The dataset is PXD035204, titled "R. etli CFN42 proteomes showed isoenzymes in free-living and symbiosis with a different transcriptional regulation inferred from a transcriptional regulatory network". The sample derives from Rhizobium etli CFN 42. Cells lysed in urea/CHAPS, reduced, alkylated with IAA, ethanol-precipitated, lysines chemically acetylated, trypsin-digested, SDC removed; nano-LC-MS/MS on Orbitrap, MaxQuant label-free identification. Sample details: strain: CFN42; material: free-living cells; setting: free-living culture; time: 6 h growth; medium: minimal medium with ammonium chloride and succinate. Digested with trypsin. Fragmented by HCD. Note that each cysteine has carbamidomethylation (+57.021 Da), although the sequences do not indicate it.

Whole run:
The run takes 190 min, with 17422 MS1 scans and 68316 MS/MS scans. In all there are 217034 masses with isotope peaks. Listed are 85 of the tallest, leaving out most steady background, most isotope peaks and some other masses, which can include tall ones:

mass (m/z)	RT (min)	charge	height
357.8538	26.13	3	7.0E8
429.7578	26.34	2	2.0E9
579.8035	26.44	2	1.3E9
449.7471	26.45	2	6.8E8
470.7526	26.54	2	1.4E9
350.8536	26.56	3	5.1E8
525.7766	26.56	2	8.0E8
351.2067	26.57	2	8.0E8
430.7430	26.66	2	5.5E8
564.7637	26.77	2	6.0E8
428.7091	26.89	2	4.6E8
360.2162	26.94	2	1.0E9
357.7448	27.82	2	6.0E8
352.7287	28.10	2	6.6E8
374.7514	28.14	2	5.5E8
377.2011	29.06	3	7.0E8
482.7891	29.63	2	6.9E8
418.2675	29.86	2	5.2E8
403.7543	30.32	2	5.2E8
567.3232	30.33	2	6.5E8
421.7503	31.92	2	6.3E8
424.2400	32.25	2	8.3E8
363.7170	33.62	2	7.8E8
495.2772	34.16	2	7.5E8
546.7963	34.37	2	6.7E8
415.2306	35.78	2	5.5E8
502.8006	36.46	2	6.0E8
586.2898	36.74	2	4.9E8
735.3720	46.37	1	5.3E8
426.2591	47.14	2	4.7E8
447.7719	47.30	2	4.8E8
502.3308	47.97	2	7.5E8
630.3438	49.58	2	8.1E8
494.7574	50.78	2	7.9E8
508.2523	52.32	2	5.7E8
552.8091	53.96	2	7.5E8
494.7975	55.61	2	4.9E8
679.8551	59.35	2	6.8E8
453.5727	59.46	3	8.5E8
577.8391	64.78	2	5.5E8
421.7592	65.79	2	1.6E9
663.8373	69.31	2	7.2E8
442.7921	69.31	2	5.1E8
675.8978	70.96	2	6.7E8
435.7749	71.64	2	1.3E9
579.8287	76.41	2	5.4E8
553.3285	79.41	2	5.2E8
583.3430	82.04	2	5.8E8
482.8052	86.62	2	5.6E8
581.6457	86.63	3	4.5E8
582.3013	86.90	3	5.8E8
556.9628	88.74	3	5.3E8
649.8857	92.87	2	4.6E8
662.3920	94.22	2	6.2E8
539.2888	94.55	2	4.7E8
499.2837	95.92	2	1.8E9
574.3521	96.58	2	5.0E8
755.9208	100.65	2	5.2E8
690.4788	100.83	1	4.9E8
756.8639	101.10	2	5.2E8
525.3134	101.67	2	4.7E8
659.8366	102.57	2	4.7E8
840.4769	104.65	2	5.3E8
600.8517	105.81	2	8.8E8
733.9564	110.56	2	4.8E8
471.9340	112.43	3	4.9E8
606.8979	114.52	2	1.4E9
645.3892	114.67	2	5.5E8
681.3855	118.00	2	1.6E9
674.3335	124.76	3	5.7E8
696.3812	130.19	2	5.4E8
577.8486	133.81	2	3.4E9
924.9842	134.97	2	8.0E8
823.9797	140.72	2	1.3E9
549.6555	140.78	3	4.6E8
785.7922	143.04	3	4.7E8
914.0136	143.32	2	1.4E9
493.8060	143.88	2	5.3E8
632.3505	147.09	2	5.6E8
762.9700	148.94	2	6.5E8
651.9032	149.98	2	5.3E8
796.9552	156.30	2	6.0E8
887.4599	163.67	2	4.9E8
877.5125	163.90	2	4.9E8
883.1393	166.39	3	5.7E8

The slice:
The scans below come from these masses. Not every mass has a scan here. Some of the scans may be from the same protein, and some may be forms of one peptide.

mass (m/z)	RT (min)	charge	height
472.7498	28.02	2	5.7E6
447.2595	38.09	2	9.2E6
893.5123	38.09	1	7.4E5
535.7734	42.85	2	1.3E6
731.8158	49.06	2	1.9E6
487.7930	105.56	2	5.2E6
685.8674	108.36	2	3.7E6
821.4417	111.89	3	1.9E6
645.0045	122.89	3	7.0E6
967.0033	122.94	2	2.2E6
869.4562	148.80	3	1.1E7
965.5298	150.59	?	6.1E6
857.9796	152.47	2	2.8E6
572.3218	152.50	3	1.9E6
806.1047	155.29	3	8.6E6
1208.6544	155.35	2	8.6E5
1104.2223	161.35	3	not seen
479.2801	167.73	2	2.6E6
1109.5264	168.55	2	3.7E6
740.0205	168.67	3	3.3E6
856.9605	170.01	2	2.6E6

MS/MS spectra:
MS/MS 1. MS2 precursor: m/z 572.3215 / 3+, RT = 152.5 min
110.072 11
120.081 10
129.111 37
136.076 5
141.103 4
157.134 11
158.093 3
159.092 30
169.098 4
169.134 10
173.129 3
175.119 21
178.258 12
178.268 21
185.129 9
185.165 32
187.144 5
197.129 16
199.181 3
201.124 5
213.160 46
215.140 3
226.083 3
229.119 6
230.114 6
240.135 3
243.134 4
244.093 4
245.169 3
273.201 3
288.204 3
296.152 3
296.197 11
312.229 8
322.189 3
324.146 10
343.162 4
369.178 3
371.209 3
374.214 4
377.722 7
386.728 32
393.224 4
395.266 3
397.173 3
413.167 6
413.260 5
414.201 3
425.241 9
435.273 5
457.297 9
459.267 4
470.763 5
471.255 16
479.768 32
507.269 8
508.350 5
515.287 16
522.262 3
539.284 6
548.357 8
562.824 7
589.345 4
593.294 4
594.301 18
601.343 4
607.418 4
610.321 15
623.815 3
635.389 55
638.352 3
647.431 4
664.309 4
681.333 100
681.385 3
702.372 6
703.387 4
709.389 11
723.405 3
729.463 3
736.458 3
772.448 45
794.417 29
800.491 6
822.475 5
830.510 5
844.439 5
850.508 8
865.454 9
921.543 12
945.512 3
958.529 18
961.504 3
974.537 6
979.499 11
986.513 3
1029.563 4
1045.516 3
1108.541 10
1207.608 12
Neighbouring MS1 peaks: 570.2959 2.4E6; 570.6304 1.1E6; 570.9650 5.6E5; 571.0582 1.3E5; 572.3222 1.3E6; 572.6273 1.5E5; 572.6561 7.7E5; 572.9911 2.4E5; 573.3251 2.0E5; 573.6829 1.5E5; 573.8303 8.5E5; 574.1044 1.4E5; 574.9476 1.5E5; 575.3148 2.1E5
Leading candidate: VIVPVVENAISSNAFR (prob. 0.99)
Protein: Probable leucine aminopeptidase protein (RHE_CH00213, Q2KDP9)
Peak labels: y6 = 681.333 | b2 = 213.160 | a2 = 185.165 | y7 = 794.417 | y1 = 175.119 | y5 = 594.301 | int. PVVENA = 610.321 | y11 = 1207.608 | b9 = 921.543 | y9 = 979.499 | int. VPV = 296.197 | y10 = 1108.541 | immonium F = 120.081 | y8 = 865.454 | int. PVVE = 425.241 | b3 = 312.229 | b8 = 850.508 | y4 = 507.269 | int. PVVEN = 539.284 | y13²⁺ = 702.372 | b5 = 508.350 | b6 = 607.418 | y6-NH3 = 664.309 | int. VEN = 343.162 | y3 = 393.224 | b7 = 736.458 | y2 = 322.189 | y1-NH3 = 158.093 | int. VENA = 414.201 | int. VPVV = 395.266

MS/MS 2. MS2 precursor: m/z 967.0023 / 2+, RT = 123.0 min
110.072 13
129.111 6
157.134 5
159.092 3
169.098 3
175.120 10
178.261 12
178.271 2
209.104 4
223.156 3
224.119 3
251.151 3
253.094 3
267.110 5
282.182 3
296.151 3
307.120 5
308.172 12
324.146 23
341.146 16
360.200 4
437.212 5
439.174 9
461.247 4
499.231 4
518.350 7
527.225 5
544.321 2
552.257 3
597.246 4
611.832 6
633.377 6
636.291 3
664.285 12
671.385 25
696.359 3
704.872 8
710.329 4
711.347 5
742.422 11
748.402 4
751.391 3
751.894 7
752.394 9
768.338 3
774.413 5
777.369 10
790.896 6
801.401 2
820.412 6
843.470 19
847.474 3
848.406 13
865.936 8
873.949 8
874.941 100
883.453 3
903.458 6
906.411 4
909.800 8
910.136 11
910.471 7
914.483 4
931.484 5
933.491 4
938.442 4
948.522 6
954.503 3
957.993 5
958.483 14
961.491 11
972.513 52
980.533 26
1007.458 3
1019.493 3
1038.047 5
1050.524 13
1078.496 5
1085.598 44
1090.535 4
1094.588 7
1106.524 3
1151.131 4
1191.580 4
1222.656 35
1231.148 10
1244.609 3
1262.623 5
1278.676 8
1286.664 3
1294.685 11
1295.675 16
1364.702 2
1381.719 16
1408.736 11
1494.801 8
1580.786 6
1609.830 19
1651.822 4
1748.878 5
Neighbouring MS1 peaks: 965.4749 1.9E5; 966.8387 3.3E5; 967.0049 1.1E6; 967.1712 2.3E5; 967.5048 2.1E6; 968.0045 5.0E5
Leading candidate: ALPAGDWHIETAPLTANR (prob. 0.99)
Protein: Probable leucine aminopeptidase protein (RHE_CH00213, Q2KDP9)
Peak labels: y16²⁺ = 874.941 | y9 = 972.513 | y10 = 1085.598 | y11 = 1222.656 | y6 = 671.385 | int. WH = 324.146 | y8 = 843.470 | int. PAGD = 341.146 | precursor-NH3²⁺ = 958.483 | b8 = 848.406 | immonium H = 110.072 | int. PAGDWH = 664.285 | y7 = 742.422 | y12 = 1408.736 | b9 = 961.491 | y1 = 175.120 | int. DWH = 439.174 | y12²⁺ = 704.872 | y16-H2O²⁺ = 865.936 | y11²⁺ = 611.832 | a8 = 820.412 | y14 = 1580.786 | y14²⁺ = 790.896 | y17²⁺ = 931.484 | precursor-H2O²⁺ = 957.993 | a2 = 157.134 | b7 = 711.347 | b12 = 1262.623 | int. PAGDW = 527.225 | y16 = 1748.878 | b11 = 1191.580 | y15 = 1651.822 | b10 = 1090.535 | a9 = 933.491 | y3 = 360.200 | y4 = 461.247 | int. DWHI = 552.257 | int. HI = 251.151 | b12-H2O = 1244.609 | int. WH-CO = 296.151 | y9-H2O = 954.503 | b3 = 282.182 | immonium W = 159.092 | int. HI-CO = 223.156 | y12-NH3²⁺ = 696.359 | int. PA = 169.098

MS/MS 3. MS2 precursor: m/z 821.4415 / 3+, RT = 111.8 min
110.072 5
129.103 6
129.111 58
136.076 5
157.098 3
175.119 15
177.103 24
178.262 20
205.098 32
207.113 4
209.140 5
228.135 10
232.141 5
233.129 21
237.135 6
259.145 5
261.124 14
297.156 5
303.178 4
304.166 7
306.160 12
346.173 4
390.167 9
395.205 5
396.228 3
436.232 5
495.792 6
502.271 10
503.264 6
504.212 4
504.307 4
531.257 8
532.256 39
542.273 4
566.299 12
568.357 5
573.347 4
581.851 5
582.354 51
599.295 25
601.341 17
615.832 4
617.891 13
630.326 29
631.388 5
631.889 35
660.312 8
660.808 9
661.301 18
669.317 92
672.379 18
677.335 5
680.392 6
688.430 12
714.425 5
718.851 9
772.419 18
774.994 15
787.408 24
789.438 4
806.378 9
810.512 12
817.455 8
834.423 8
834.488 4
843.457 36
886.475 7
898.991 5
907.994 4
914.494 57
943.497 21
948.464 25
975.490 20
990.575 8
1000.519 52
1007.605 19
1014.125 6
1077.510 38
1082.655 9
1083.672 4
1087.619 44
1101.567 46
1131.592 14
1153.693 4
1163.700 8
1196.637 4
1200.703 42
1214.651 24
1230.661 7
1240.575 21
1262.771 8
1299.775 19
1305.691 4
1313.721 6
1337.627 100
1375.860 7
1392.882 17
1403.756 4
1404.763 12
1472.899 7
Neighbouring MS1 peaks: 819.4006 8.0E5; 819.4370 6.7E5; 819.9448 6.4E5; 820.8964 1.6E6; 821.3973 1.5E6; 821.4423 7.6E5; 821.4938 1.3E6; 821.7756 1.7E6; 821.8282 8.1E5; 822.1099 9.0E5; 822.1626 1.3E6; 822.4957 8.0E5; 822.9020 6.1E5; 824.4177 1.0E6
Leading candidate: not identified

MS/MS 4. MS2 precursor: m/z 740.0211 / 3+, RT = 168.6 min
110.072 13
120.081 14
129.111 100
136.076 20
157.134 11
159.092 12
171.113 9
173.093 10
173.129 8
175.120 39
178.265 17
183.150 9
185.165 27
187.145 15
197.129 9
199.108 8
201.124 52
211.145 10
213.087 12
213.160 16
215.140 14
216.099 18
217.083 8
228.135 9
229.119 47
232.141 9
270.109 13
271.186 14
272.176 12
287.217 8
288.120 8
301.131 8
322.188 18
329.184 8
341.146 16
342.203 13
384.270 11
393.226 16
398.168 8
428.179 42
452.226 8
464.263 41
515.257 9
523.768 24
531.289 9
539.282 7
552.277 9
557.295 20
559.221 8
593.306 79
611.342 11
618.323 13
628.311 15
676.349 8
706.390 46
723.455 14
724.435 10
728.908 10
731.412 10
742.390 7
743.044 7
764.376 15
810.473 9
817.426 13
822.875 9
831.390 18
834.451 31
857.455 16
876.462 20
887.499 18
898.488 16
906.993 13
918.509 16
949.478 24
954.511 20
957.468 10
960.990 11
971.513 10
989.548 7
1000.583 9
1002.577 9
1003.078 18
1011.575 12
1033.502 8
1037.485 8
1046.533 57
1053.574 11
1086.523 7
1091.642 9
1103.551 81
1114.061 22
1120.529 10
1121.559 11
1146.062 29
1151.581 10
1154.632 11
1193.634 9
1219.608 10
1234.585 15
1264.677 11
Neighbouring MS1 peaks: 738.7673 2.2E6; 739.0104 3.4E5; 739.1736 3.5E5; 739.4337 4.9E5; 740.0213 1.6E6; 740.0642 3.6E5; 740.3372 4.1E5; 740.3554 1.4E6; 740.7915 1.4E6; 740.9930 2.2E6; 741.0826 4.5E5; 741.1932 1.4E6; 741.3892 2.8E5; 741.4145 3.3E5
Leading candidate: DLINTPTNDMGPDQLEAAFR (prob. 0.99)
Protein: Probable leucine aminopeptidase protein (RHE_CH00213, Q2KDP9)
Peak labels: y10 = 1103.551 | y5 = 593.306 | y9 = 1046.533 | a2 = 201.124 | b2 = 229.119 | y6 = 706.390 | int. PTND = 428.179 | y4 = 464.263 | y1 = 175.120 | y7 = 834.451 | y9²⁺ = 523.768 | y8 = 949.478 | b5 = 557.295 | y15²⁺ = 831.390 | y2 = 322.188 | y3 = 393.226 | int. PDQ = 341.146 | y11 = 1234.585 | immonium F = 120.081 | int. GPD = 270.109 | b3 = 342.203 | y7-NH3 = 817.426 | y10²⁺ = 552.277 | y9-NH3²⁺ = 515.257 | y15-NH3²⁺ = 822.875 | int. PTNDM = 559.221 | int. GPDQ = 398.168 | int. INT = 329.184 | b5-H2O = 539.282 | y10-NH3 = 1086.523

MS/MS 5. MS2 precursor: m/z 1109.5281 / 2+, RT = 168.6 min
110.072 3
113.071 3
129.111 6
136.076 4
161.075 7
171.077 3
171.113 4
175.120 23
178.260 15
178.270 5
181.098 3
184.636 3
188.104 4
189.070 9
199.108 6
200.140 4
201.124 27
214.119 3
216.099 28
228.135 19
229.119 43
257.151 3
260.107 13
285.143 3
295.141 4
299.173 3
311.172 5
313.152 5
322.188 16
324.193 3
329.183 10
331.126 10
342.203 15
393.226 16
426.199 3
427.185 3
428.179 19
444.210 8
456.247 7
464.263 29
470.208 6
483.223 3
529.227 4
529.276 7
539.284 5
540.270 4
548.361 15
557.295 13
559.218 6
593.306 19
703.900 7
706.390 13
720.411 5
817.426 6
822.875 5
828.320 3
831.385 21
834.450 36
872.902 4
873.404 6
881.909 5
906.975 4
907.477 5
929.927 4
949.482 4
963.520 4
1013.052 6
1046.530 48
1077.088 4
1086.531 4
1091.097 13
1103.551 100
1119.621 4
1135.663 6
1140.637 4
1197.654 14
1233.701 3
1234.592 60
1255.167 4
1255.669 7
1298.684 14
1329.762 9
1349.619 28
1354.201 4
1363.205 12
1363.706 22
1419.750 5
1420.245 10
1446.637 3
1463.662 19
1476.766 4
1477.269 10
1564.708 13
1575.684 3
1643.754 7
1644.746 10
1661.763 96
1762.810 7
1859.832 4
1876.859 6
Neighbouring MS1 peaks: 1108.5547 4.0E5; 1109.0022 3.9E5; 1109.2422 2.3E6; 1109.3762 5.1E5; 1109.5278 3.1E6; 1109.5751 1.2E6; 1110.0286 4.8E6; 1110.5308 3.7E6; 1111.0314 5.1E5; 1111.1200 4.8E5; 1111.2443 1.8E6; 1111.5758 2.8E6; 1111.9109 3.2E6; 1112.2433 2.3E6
Same neutral mass as scan 4, at another charge and at about the same time. Recurring here: scan 4's y5, y6, y7, y8, y9, y10, y11 and y15²⁺.
Leading candidate: DLINTPTNDMGPDQLEAAFR (prob. 0.99)
Protein: Probable leucine aminopeptidase protein (RHE_CH00213, Q2KDP9)
Peak labels: y10 = 1103.551 | y15 = 1661.763 | y11 = 1234.592 | y9 = 1046.530 | b2 = 229.119 | y7 = 834.450 | y4 = 464.263 | int. NT = 216.099 | y12 = 1349.619 | a2 = 201.124 | y1 = 175.120 | y15²⁺ = 831.385 | y5 = 593.306 | int. PTND = 428.179 | int. IN = 228.135 | y13 = 1463.662 | y3 = 393.226 | y2 = 322.188 | b3 = 342.203 | b5 = 557.295 | y6 = 706.390 | y14 = 1564.708 | int. TND = 331.126 | y15-NH3 = 1644.746 | int. INT = 329.183 | int. MG = 189.070 | b4 = 456.247 | y16 = 1762.810 | int. MG-CO = 161.075 | y15-H2O = 1643.754 | y17 = 1876.859 | y16-NH3²⁺ = 873.404 | int. TP = 199.108 | y7-NH3 = 817.426 | int. PTNDM = 559.218 | b5-H2O = 539.284 | y16²⁺ = 881.909 | int. NTP = 313.152 | int. INT-H2O = 311.172 | y15-NH3²⁺ = 822.875 | int. TP-CO = 171.113 | y16-H2O²⁺ = 872.902 | y17-H2O²⁺ = 929.927 | y17-NH3 = 1859.832 | int. IN-CO = 200.140 | y8 = 949.482 | int. NTP-H2O = 295.141 | y10-NH3 = 1086.531 | int. NT-CO = 188.104 | b5-NH3 = 540.270 | y13-NH3 = 1446.637 | b3-H2O = 324.193 | int. TP-H2O = 181.098

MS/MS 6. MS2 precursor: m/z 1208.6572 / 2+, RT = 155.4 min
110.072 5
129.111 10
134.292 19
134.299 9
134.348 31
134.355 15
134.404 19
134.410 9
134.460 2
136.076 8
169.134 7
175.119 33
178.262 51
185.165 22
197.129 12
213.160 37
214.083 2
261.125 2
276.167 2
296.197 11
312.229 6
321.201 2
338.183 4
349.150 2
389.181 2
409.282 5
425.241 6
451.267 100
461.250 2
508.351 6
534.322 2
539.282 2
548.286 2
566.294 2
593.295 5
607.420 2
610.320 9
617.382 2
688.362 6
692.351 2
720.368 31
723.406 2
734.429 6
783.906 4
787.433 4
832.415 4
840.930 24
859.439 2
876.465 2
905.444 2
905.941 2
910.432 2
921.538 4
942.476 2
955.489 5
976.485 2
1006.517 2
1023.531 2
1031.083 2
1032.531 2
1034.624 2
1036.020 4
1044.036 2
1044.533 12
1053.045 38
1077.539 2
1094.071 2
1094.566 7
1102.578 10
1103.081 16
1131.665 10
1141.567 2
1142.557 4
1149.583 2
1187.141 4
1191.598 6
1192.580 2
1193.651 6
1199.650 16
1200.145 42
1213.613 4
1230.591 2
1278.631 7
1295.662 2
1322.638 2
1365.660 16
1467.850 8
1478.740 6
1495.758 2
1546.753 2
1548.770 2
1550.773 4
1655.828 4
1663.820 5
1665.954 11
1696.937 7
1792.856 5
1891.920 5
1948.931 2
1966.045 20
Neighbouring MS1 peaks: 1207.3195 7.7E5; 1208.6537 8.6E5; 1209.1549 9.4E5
Compared with scan 1, this peptide measures about 701.36 Da heavier. The peaks in common include that scan's b2, b3, b5, b6, b9 and y1. Shifted by that mass, divided by the ion's charge: that scan's y2 to 1023.531 (y8 here), y3 to 1094.566 (y9 here), y5 to 1295.662 (y11 here), y7 to 1495.758 (y13 here), y13²⁺ to 1053.045 (y19²⁺ here).
Leading candidate: VIVPVVENAISSNAFRPGDIYR (prob. 0.99)
Protein: Probable leucine aminopeptidase protein (RHE_CH00213, Q2KDP9)
Peak labels: y3 = 451.267 | precursor-NH3²⁺ = 1200.145 | y19²⁺ = 1053.045 | b2 = 213.160 | y1 = 175.119 | y6 = 720.368 | y15²⁺ = 840.930 | a2 = 185.165 | b19 = 1966.045 | y12-NH3 = 1365.660 | y20²⁺ isotope = 1103.081 | precursor-H2O²⁺ = 1199.650 | int. VP = 197.129 | y19-NH3²⁺ = 1044.533 | int. VPV = 296.197 | y20²⁺ = 1102.578 | int. PVVENA = 610.320 | immonium Y = 136.076 | y11-NH3 = 1278.631 | y9 = 1094.566 | int. VP-CO = 169.134 | b16 = 1696.937 | b5 = 508.351 | y13-NH3 = 1478.740 | y10-NH3 = 1191.598 | b3 = 312.229 | int. PVVE = 425.241 | y16-NH3 = 1792.856 | y15-NH3 = 1663.820 | b4 = 409.282 | y17-NH3 = 1891.920 | y14²⁺ = 783.906 | y15-NH3²⁺ = 832.415 | b9 = 921.538 | y2 = 338.183 | y4 = 566.294 | y8 = 1023.531 | y20-NH3²⁺ = 1094.071 | y7-NH3 = 859.439 | y16²⁺ isotope = 905.941 | b6 = 607.420 | y4-H2O = 548.286 | y7 = 876.465 | int. PVVEN = 539.282 | b10 = 1034.624 | y11 = 1295.662 | y19-H2O²⁺ = 1044.036 | y8-NH3 = 1006.517 | y16²⁺ = 905.444 | y13 = 1495.758

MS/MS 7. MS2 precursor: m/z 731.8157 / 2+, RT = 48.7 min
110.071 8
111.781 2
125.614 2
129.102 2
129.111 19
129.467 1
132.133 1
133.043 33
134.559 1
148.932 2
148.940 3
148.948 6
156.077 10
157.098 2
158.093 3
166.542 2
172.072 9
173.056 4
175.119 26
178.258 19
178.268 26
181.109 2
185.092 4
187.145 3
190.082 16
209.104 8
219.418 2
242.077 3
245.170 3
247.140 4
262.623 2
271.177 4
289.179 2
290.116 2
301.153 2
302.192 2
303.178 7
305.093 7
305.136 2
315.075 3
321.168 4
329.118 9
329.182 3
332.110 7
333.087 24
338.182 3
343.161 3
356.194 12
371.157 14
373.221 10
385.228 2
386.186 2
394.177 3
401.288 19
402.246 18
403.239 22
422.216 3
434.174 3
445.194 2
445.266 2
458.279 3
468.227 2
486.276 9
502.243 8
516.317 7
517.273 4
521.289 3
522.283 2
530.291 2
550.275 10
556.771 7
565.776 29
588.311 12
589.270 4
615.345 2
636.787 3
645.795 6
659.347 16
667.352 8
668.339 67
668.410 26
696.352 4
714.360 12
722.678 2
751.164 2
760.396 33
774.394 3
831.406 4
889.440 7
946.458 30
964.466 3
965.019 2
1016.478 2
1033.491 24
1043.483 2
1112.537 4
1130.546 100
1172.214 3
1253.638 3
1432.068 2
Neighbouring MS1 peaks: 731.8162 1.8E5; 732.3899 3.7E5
Leading candidate: DGCPSGETAADVGAR (prob. 0.99)
Protein: Probable phosphoglycerate mutase protein (RHE_CH00893, Q2KBT2)
Peak labels: y12 = 1130.546 | immonium C(cam) = 133.043 | y8 = 760.396 | y10 = 946.458 | y12²⁺ = 565.776 | y1 = 175.119 | b3 = 333.087 | y11 = 1033.491 | y4 = 402.246 | y7 = 659.347 | int. PSGE = 371.157 | y6 = 588.311 | a3 = 305.093 | y9 = 889.440 | y12-H2O²⁺ = 556.771 | y3 = 303.178 | y13²⁺ = 645.795 | b2 = 173.056 | int. PS = 185.092 | y12-H2O = 1112.537 | y5 = 517.273 | int. ADVG = 343.161 | b3-H2O = 315.075 | y1-NH3 = 158.093 | y13-H2O²⁺ = 636.787 | int. VG = 157.098 | int. VG-CO = 129.102

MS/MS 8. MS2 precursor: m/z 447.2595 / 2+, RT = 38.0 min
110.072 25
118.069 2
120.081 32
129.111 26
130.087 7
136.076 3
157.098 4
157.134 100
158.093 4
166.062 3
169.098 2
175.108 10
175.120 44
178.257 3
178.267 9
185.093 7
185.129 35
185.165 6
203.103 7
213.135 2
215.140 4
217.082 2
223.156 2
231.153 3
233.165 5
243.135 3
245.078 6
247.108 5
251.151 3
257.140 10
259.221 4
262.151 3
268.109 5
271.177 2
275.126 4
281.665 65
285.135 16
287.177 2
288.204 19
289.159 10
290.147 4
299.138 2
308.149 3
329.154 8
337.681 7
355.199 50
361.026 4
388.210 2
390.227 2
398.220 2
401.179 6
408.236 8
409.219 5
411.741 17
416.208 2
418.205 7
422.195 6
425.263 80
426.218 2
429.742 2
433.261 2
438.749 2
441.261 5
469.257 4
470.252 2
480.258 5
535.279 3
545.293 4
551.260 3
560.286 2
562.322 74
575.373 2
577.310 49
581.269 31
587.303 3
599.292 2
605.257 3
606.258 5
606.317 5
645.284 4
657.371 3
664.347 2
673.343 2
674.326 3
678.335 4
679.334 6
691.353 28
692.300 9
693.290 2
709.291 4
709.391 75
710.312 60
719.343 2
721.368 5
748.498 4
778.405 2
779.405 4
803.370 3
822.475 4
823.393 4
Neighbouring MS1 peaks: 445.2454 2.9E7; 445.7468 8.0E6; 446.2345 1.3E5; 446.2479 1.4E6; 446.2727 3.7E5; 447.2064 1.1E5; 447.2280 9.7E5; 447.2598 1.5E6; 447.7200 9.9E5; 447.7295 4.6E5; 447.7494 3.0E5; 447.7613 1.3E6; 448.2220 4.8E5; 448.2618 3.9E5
Leading candidate: ALFHHIR (prob. 0.99)
Protein: Probable leucine aminopeptidase protein (RHE_CH00213, Q2KDP9)
Peak labels: a2 = 157.134 | y3 = 425.263 | y5 = 709.391 | y4 = 562.322 | y4²⁺ = 281.665 | y5²⁺ = 355.199 | y1 = 175.120 | b2 = 185.129 | immonium F = 120.081 | immonium H = 110.072 | y2 = 288.204 | y6²⁺ = 411.741 | int. FH = 285.135 | int. FH-CO = 257.140 | y3-NH3 = 408.236 | int. FHH = 422.195 | a4 = 441.261 | b5 = 606.317 | int. HH = 275.126 | b4 = 469.257 | y6 = 822.475 | y1-NH3 = 158.093 | y4-NH3 = 545.293 | int. LFHH = 535.279 | int. HI = 251.151 | y2-NH3 = 271.177 | int. LFH = 398.220 | int. HHI = 388.210 | int. HI-CO = 223.156 | precursor-NH3²⁺ = 438.749

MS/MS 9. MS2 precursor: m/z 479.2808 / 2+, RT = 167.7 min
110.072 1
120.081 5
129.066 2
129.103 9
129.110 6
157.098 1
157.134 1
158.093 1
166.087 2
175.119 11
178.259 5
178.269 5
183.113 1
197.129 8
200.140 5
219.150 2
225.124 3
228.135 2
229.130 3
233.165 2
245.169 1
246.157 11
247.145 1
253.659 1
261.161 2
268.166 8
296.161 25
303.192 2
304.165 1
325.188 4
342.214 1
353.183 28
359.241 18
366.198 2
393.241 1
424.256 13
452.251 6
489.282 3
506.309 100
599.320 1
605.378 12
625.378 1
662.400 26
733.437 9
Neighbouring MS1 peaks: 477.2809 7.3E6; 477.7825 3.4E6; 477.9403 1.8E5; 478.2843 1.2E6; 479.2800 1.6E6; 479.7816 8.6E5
Leading candidate: [-17.0265]-QLAGVFLAR (prob. 0.99)
Protein: Probable leucine aminopeptidase protein (RHE_CH00213, Q2KDP9)
Peak labels: y4 = 506.309 | b4 = 353.183 | y6 = 662.400 | b3 = 296.161 | y3 = 359.241 | a5 = 424.256 | y5 = 605.378 | y2 = 246.157 | y1 = 175.119 | y7 = 733.437 | int. GV-CO = 129.103 | a2 = 197.129 | a3 = 268.166 | b5 = 452.251 | immonium F = 120.081 | a4 = 325.188 | y2-NH3 = 229.130 | b2 = 225.124 | y4-NH3 = 489.282 | int. AGV = 228.135 | int. FL = 261.161 | int. FL-CO = 233.165 | int. AG = 129.066 | y5²⁺ = 303.192 | int. VF-CO = 219.150 | int. GV = 157.098 | y1-NH3 = 158.093 | y3-NH3 = 342.214 | b6 = 599.320 | int. GVF = 304.165 | y4²⁺ = 253.659 | int. VF = 247.145

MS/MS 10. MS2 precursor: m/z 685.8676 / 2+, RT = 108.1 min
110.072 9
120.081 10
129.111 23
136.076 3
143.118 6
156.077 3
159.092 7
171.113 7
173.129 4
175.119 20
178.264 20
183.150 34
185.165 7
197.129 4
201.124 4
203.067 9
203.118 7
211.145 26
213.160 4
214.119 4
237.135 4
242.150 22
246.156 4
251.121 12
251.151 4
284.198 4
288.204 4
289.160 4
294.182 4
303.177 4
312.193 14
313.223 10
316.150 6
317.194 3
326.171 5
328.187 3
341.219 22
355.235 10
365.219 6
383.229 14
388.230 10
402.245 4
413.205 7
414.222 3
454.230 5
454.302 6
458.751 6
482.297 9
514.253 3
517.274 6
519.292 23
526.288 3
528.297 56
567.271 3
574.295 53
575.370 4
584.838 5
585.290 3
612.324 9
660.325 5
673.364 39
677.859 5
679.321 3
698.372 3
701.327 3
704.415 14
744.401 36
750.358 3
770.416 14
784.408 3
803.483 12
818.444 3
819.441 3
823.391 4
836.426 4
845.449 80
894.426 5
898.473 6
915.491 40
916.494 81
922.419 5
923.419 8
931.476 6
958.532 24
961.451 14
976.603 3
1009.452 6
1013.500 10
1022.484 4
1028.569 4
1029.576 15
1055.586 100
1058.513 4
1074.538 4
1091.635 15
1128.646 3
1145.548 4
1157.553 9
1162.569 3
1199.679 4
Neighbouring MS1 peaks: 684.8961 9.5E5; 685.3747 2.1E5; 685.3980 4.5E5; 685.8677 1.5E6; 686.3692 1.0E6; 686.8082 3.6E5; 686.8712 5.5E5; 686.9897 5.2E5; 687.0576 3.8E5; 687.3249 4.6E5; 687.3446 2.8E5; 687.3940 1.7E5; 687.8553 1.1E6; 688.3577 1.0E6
Leading candidate: SDIPLTAVGEAAAR (prob. 0.99)
Protein: Probable phosphoglycerate mutase protein (RHE_CH00893, Q2KBT2)
Peak labels: y11 = 1055.586 | y9 = 845.449 | y11²⁺ = 528.297 | y6 = 574.295 | y7 = 673.364 | y8 = 744.401 | int. IP-CO = 183.150 | int. IP = 211.145 | y10 = 958.532 | y11-H2O²⁺ = 519.292 | y1 = 175.119 | int. PLTA = 383.229 | int. PLT = 312.193 | y4 = 388.230 | int. PLTAV = 482.297 | b2 = 203.067 | b4 = 413.205 | int. AV = 171.113 | int. AV-CO = 143.118 | b3 = 316.150 | y5 = 517.274 | int. DIP = 326.171 | y12²⁺ = 584.838 | int. PLT-H2O = 294.182 | int. AAA = 214.119 | y2 = 246.156 | y3 = 317.194 | b5 = 526.288 | b7 = 698.372 | y9-H2O²⁺ = 414.222

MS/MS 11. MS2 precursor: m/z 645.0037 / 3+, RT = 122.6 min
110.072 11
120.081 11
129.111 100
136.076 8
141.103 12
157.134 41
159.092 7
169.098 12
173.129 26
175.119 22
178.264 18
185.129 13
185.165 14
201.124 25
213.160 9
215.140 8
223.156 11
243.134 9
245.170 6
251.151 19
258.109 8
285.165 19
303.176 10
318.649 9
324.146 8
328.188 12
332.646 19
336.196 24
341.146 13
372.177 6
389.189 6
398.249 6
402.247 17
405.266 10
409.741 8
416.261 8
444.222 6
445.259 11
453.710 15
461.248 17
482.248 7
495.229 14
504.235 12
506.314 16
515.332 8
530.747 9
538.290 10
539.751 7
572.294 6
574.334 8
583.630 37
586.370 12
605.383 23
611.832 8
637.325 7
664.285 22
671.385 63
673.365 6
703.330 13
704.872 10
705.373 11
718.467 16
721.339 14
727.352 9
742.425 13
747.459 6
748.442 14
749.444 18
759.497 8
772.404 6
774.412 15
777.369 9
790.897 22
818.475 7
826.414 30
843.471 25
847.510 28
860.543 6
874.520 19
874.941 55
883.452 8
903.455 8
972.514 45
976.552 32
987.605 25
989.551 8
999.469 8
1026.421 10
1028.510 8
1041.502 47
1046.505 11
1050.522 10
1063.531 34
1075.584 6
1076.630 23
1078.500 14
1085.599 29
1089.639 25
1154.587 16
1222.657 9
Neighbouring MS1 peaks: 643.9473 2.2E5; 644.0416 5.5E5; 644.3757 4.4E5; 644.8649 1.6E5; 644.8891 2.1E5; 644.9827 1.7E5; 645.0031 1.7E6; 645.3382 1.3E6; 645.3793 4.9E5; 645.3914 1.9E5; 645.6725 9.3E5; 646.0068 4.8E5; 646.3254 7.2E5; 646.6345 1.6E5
Same neutral mass as scan 2, in a different charge state and at about the same time. Recurring here: scan 2's y8, y9, y10, y11, y11²⁺, y12²⁺, y14²⁺ and y16²⁺.
Leading candidate: ALPAGDWHIETAPLTANR (prob. 0.99)
Protein: Probable leucine aminopeptidase protein (RHE_CH00213, Q2KDP9)
Peak labels: y6 = 671.385 | y16²⁺ = 874.941 | y9 = 972.514 | a2 = 157.134 | y16³⁺ = 583.630 | y15²⁺ = 826.414 | y10 = 1085.599 | y8 = 843.471 | y6²⁺ = 336.196 | y1 = 175.119 | y14²⁺ = 790.897 | int. PAGDWH = 664.285 | y4 = 461.248 | int. PAGD = 341.146 | y7 = 742.425 | b2 = 185.129 | y12²⁺ isotope = 705.373 | immonium H = 110.072 | y12²⁺ = 704.872 | y11 = 1222.657 | y5 = 574.334 | y11²⁺ = 611.832 | immonium W = 159.092 | y4-NH3 = 444.222

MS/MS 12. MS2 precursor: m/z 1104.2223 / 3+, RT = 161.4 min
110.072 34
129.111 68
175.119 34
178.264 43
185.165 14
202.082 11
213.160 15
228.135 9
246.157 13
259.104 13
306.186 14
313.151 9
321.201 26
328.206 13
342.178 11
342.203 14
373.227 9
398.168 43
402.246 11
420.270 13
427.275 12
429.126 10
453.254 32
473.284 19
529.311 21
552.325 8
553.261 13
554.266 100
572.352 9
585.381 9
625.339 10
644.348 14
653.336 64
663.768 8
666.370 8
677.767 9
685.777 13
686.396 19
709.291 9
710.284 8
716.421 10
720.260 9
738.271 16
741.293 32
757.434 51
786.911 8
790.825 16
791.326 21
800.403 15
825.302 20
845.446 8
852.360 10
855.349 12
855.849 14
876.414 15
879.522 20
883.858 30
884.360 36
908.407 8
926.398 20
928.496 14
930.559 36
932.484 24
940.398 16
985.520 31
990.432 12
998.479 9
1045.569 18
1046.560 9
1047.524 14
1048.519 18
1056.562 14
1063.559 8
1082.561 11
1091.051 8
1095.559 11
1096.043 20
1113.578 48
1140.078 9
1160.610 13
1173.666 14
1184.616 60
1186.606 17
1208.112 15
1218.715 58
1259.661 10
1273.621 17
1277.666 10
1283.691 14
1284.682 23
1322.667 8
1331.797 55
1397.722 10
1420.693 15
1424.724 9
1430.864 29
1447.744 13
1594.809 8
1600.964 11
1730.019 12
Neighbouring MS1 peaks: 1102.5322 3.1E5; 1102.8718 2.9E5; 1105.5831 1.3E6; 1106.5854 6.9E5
Leading candidate: no confident match

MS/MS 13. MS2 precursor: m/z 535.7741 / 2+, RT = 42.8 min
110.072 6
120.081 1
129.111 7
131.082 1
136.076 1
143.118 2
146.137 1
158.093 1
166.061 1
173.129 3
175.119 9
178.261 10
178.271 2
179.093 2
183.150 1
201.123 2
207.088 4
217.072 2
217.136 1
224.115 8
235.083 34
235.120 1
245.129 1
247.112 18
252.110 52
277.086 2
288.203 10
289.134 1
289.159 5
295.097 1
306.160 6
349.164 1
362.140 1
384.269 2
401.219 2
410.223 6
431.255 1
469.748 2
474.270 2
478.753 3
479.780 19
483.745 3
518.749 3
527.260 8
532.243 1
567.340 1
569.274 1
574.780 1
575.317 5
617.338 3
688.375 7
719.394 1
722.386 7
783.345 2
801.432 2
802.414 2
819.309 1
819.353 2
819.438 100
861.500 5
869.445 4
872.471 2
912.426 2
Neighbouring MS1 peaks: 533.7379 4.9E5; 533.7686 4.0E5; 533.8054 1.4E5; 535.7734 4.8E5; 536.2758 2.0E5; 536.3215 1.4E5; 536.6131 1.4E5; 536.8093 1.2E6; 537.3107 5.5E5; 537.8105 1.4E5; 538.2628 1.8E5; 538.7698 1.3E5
Leading candidate: NHPFTGEIR (prob. 0.99)
Protein: C-P (Carbon-phosphorus) lyase component protein (phnI, Q2KDU6)
Peak labels: y7 = 819.438 | b2 = 252.110 | b2-NH3 = 235.083 | y2 = 288.203 | y1 = 175.119 | a2 = 224.115 | precursor-NH3²⁺ = 527.260 | y6 = 722.386 | immonium H = 110.072 | y7²⁺ = 410.223 | y5 = 575.317 | y8²⁺ = 478.753 | y7-H2O = 801.432 | y7-NH3 = 802.414 | y7-H2O²⁺ = 401.219 | y8-H2O²⁺ = 469.748 | b7 = 783.345 | y4 = 474.270 | int. HP = 235.120 | int. PF-CO = 217.136 | y1-NH3 = 158.093 | b3 = 349.164 | int. PFTGE = 532.243 | int. PF = 245.129 | immonium F = 120.081

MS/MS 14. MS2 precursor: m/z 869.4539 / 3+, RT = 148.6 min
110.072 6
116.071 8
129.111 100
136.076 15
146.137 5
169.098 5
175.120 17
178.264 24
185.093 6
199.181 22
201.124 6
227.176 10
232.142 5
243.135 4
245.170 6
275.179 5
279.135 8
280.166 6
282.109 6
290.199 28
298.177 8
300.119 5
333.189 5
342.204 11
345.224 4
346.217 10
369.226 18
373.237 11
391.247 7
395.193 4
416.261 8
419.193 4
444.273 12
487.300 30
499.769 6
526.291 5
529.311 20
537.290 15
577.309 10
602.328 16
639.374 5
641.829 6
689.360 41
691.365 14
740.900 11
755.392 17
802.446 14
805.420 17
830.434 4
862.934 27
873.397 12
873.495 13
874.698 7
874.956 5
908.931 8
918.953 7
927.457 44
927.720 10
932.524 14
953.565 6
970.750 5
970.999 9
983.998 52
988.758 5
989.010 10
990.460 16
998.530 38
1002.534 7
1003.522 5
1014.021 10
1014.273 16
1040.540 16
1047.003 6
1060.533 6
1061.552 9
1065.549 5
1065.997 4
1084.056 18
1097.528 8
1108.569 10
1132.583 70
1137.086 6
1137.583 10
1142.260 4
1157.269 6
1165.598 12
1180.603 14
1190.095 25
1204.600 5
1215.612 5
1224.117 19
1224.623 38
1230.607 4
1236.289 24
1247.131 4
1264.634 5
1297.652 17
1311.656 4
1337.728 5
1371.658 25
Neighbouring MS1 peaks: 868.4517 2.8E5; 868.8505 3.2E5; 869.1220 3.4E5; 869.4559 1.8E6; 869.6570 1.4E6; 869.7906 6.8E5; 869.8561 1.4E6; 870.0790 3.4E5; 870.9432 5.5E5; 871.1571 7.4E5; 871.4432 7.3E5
Leading candidate: LLDPSLLEDEVVEAPAQRPAETGR isolated at M+1 (prob. 0.99)
Protein: C-P (Carbon-phosphorus) lyase component protein (phnI, Q2KDU6)
Peak labels: y21²⁺ = 1132.583 | y18²⁺ = 983.998 | y17²⁺ = 927.457 | y16²⁺ = 862.934 | y22²⁺ = 1190.095 | a2 = 199.181 | y20²⁺ = 1084.056 | y21³⁺ = 755.392 | y15²⁺ = 805.420 | y1 = 175.120 | y19²⁺ = 1040.540 | y13²⁺ = 691.365 | b3 = 342.204 | y14²⁺ = 740.900 | y11²⁺ = 577.309 | b21²⁺ isotope = 1137.583 | b2 = 227.176 | int. PSL = 298.177 | b21²⁺ = 1137.086 | int. PSL-H2O = 280.166 | int. DPS-H2O = 282.109 | y12²⁺ = 641.829 | int. DPS = 300.119 | y2 = 232.142 | b5 = 526.291 | y10-NH3 = 1065.549 | y3 = 333.189 | b6 = 639.374 | y12-H2O = 1264.634

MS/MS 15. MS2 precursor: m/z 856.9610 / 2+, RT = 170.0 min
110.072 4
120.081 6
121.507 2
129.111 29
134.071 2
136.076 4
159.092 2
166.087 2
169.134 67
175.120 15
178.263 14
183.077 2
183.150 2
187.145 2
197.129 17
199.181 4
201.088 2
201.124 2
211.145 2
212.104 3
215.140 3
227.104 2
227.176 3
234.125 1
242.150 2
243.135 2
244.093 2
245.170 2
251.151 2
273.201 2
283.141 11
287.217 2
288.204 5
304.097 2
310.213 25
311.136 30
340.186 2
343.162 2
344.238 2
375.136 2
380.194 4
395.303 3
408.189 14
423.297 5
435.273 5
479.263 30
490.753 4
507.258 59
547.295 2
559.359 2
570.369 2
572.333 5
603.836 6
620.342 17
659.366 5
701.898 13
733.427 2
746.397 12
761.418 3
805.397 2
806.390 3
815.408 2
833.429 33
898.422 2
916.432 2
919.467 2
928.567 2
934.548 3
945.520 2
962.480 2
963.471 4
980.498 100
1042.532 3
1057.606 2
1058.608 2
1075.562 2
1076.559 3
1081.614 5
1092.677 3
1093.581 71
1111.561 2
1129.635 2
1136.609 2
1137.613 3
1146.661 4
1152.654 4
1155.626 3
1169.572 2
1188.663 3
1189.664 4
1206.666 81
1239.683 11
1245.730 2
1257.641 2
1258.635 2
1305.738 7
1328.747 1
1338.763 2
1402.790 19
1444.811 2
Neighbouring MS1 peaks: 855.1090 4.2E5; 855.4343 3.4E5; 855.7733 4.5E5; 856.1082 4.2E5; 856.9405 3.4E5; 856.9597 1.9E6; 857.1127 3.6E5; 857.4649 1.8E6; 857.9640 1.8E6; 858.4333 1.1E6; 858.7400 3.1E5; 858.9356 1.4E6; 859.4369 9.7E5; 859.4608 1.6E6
Leading candidate: [-17.0265]-QAGAPVLIFSSSHFLR (prob. 0.99)
Protein: Probable phosphoglycerate mutase protein (RHE_CH00893, Q2KBT2)
Peak labels: y8 = 980.498 | y10 = 1206.666 | y9 = 1093.581 | int. PV-CO = 169.134 | b6 = 507.258 | y7 = 833.429 | b4 = 311.136 | a6 = 479.263 | int. PVL = 310.213 | y12 = 1402.790 | int. PV = 197.129 | b7 = 620.342 | y1 = 175.120 | b5 = 408.189 | y12²⁺ = 701.898 | y6 = 746.397 | a4 = 283.141 | y11 = 1305.738 | y10²⁺ = 603.836 | immonium F = 120.081 | int. PVLI = 423.297 | y5 = 659.366 | y2 = 288.204 | y3 = 435.273 | y4 = 572.333 | y8²⁺ = 490.753 | a5 = 380.194 | int. LI-CO = 199.181 | immonium H = 110.072 | y8-NH3 = 963.471 | y10-H2O isotope = 1189.664 | a3 = 212.104 | y9-NH3 = 1076.559 | int. LI = 227.176 | y10-H2O = 1188.663 | y9²⁺ = 547.295 | b8 = 733.427 | y8-H2O = 962.480 | y9-H2O = 1075.562 | b2 = 183.077 | int. PVLIF = 570.369

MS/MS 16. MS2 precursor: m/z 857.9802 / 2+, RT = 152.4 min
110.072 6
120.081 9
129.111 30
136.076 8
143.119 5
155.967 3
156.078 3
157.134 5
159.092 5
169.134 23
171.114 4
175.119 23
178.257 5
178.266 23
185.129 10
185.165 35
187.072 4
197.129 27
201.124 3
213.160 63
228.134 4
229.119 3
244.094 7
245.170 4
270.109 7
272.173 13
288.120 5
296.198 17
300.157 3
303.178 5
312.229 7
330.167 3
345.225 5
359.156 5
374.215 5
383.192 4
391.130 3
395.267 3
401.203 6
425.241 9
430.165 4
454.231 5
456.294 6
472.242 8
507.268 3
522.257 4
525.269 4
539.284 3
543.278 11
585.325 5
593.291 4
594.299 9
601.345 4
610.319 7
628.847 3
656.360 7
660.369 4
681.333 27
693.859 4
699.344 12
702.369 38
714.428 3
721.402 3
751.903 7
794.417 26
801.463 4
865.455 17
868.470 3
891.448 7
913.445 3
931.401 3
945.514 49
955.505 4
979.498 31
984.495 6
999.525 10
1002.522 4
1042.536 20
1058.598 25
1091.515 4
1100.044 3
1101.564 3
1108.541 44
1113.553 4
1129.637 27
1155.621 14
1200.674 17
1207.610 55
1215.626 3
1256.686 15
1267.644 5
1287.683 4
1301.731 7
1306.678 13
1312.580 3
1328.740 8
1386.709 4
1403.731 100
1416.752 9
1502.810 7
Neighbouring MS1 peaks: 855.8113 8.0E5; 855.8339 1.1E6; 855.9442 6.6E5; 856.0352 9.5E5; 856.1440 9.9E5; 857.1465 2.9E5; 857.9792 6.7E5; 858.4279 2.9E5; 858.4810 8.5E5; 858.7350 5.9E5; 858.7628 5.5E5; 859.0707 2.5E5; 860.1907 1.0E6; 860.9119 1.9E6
Same neutral mass as scan 1, at another charge and at about the same time. Shared peaks include that scan's y5, y6, y7, y8, y9, y10, y11 and y13²⁺.
Leading candidate: VIVPVVENAISSNAFR (prob. 0.99)
Protein: Probable leucine aminopeptidase protein (RHE_CH00213, Q2KDP9)
Peak labels: y13 = 1403.731 | b2 = 213.160 | y11 = 1207.610 | y10 = 1108.541 | y13²⁺ = 702.369 | a2 = 185.165 | y9 = 979.498 | y6 = 681.333 | int. VP = 197.129 | y7 = 794.417 | int. VP-CO = 169.134 | y1 = 175.119 | y8 = 865.455 | int. VPV = 296.198 | y12 = 1306.678 | int. AI = 185.129 | int. PVVE = 425.241 | immonium F = 120.081 | y5 = 594.299 | int. PVVENA = 610.319 | y14 = 1502.810 | b3 = 312.229 | int. EN = 244.094 | y14²⁺ = 751.903 | int. AI-CO = 157.134 | y13-NH3²⁺ = 693.859 | y13-NH3 = 1386.709 | y10-NH3 = 1091.515 | int. VE = 229.119 | int. VPVV = 395.267 | int. IS = 201.124 | y4 = 507.268 | int. PVVEN = 539.284

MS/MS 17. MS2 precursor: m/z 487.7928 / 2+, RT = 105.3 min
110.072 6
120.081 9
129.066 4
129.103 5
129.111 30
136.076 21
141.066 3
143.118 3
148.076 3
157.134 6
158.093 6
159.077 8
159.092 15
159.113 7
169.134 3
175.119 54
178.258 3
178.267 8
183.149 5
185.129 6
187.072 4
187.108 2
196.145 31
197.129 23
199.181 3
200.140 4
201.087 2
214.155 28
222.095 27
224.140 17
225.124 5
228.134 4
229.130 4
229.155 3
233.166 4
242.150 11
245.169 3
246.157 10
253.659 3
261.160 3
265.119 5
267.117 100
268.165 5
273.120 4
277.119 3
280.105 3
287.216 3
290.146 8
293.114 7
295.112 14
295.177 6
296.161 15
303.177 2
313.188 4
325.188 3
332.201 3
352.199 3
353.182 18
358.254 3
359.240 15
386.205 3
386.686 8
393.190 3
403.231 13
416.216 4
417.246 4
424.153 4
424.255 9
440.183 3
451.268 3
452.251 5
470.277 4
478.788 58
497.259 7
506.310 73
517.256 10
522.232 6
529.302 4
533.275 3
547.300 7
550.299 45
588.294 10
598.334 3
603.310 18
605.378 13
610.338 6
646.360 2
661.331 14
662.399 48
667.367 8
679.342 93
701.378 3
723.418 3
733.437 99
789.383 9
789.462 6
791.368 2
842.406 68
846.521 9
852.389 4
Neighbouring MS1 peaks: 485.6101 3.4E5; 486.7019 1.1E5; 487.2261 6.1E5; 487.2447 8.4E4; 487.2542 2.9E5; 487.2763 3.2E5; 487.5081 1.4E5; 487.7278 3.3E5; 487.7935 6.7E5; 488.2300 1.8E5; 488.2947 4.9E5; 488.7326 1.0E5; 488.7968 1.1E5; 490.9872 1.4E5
Relative to scan 9, this peptide measures about 17.02 Da heavier. Recurring here: scan 9's y1, y2, y3, y4, y4²⁺, y5, y6 and y7. Moved by the same mass: scan 9's b2 to 242.150, b3 to 313.188.
Leading candidate: QLAGVFLAR (prob. 0.99)
Protein: Probable leucine aminopeptidase protein (RHE_CH00213, Q2KDP9)
Peak labels: y7 = 733.437 | y4 = 506.310 | precursor-H2O²⁺ = 478.788 | y1 = 175.119 | y6 = 662.399 | a2 = 214.155 | b4-NH3 = 353.182 | b2-H2O = 224.140 | y3 = 359.240 | b3-NH3 = 296.161 | y5 = 605.378 | b2 = 242.150 | y2 = 246.157 | y8 = 846.521 | immonium F = 120.081 | y1-NH3 = 158.093 | b3-H2O = 295.177 | b2-NH3 = 225.124 | b5-NH3 = 452.251 | b3 = 313.188 | y2-NH3 = 229.130 | int. AGV = 228.134 | b4-H2O = 352.199 | b5-H2O = 451.268 | b6-H2O = 598.334 | y4²⁺ = 253.659

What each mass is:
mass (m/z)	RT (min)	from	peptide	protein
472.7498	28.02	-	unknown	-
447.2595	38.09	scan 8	ALFHHIR	Probable leucine aminopeptidase protein (Q2KDP9)
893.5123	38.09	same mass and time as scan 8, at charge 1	ALFHHIR	Probable leucine aminopeptidase protein (Q2KDP9)
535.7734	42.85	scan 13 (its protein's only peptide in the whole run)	NHPFTGEIR	phnI (rests on one peptide)
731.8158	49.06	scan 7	DGCPSGETAADVGAR	Probable phosphoglycerate mutase protein (Q2KBT2)
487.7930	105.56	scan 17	QLAGVFLAR	Probable leucine aminopeptidase protein (Q2KDP9)
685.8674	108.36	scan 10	SDIPLTAVGEAAAR	Probable phosphoglycerate mutase protein (Q2KBT2)
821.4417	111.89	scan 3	unknown	-
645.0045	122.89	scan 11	ALPAGDWHIETAPLTANR	Probable leucine aminopeptidase protein (Q2KDP9)
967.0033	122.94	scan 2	ALPAGDWHIETAPLTANR	Probable leucine aminopeptidase protein (Q2KDP9)
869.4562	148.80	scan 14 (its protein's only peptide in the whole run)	LLDPSLLEDEVVEAPAQRPAETGR isolated at M+1	phnI (rests on one peptide)
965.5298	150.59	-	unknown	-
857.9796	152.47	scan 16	VIVPVVENAISSNAFR	Probable leucine aminopeptidase protein (Q2KDP9)
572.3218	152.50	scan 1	VIVPVVENAISSNAFR	Probable leucine aminopeptidase protein (Q2KDP9)
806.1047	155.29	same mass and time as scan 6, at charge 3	VIVPVVENAISSNAFRPGDIYR	Probable leucine aminopeptidase protein (Q2KDP9)
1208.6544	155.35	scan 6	VIVPVVENAISSNAFRPGDIYR	Probable leucine aminopeptidase protein (Q2KDP9)
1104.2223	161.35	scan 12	unknown	-
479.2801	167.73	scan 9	[-17.0265]-QLAGVFLAR	Probable leucine aminopeptidase protein (Q2KDP9)
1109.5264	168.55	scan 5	DLINTPTNDMGPDQLEAAFR	Probable leucine aminopeptidase protein (Q2KDP9)
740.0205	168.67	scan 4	DLINTPTNDMGPDQLEAAFR	Probable leucine aminopeptidase protein (Q2KDP9)
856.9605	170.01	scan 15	[-17.0265]-QAGAPVLIFSSSHFLR	Probable phosphoglycerate mutase protein (Q2KBT2)

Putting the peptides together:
- Scans 1, 2, 4, 5, 6, 8, 9, 11, 16 and 17: 6 peptides of Probable leucine aminopeptidase protein (RHE_CH00213, Q2KDP9). These scans cover residues 90-107, 146-174, 279-300 and 453-459 of its 463 residues.
- Scans 7, 10 and 15: 3 peptides of Probable phosphoglycerate mutase protein (RHE_CH00893, Q2KBT2). These scans cover residues 28-41, 110-124 and 134-149 of its 193 residues.
- Scans 13 and 14: 2 peptides of C-P (Carbon-phosphorus) lyase component protein (phnI, Q2KDU6). These scans cover residues 128-151 and 220-228 of its 368 residues.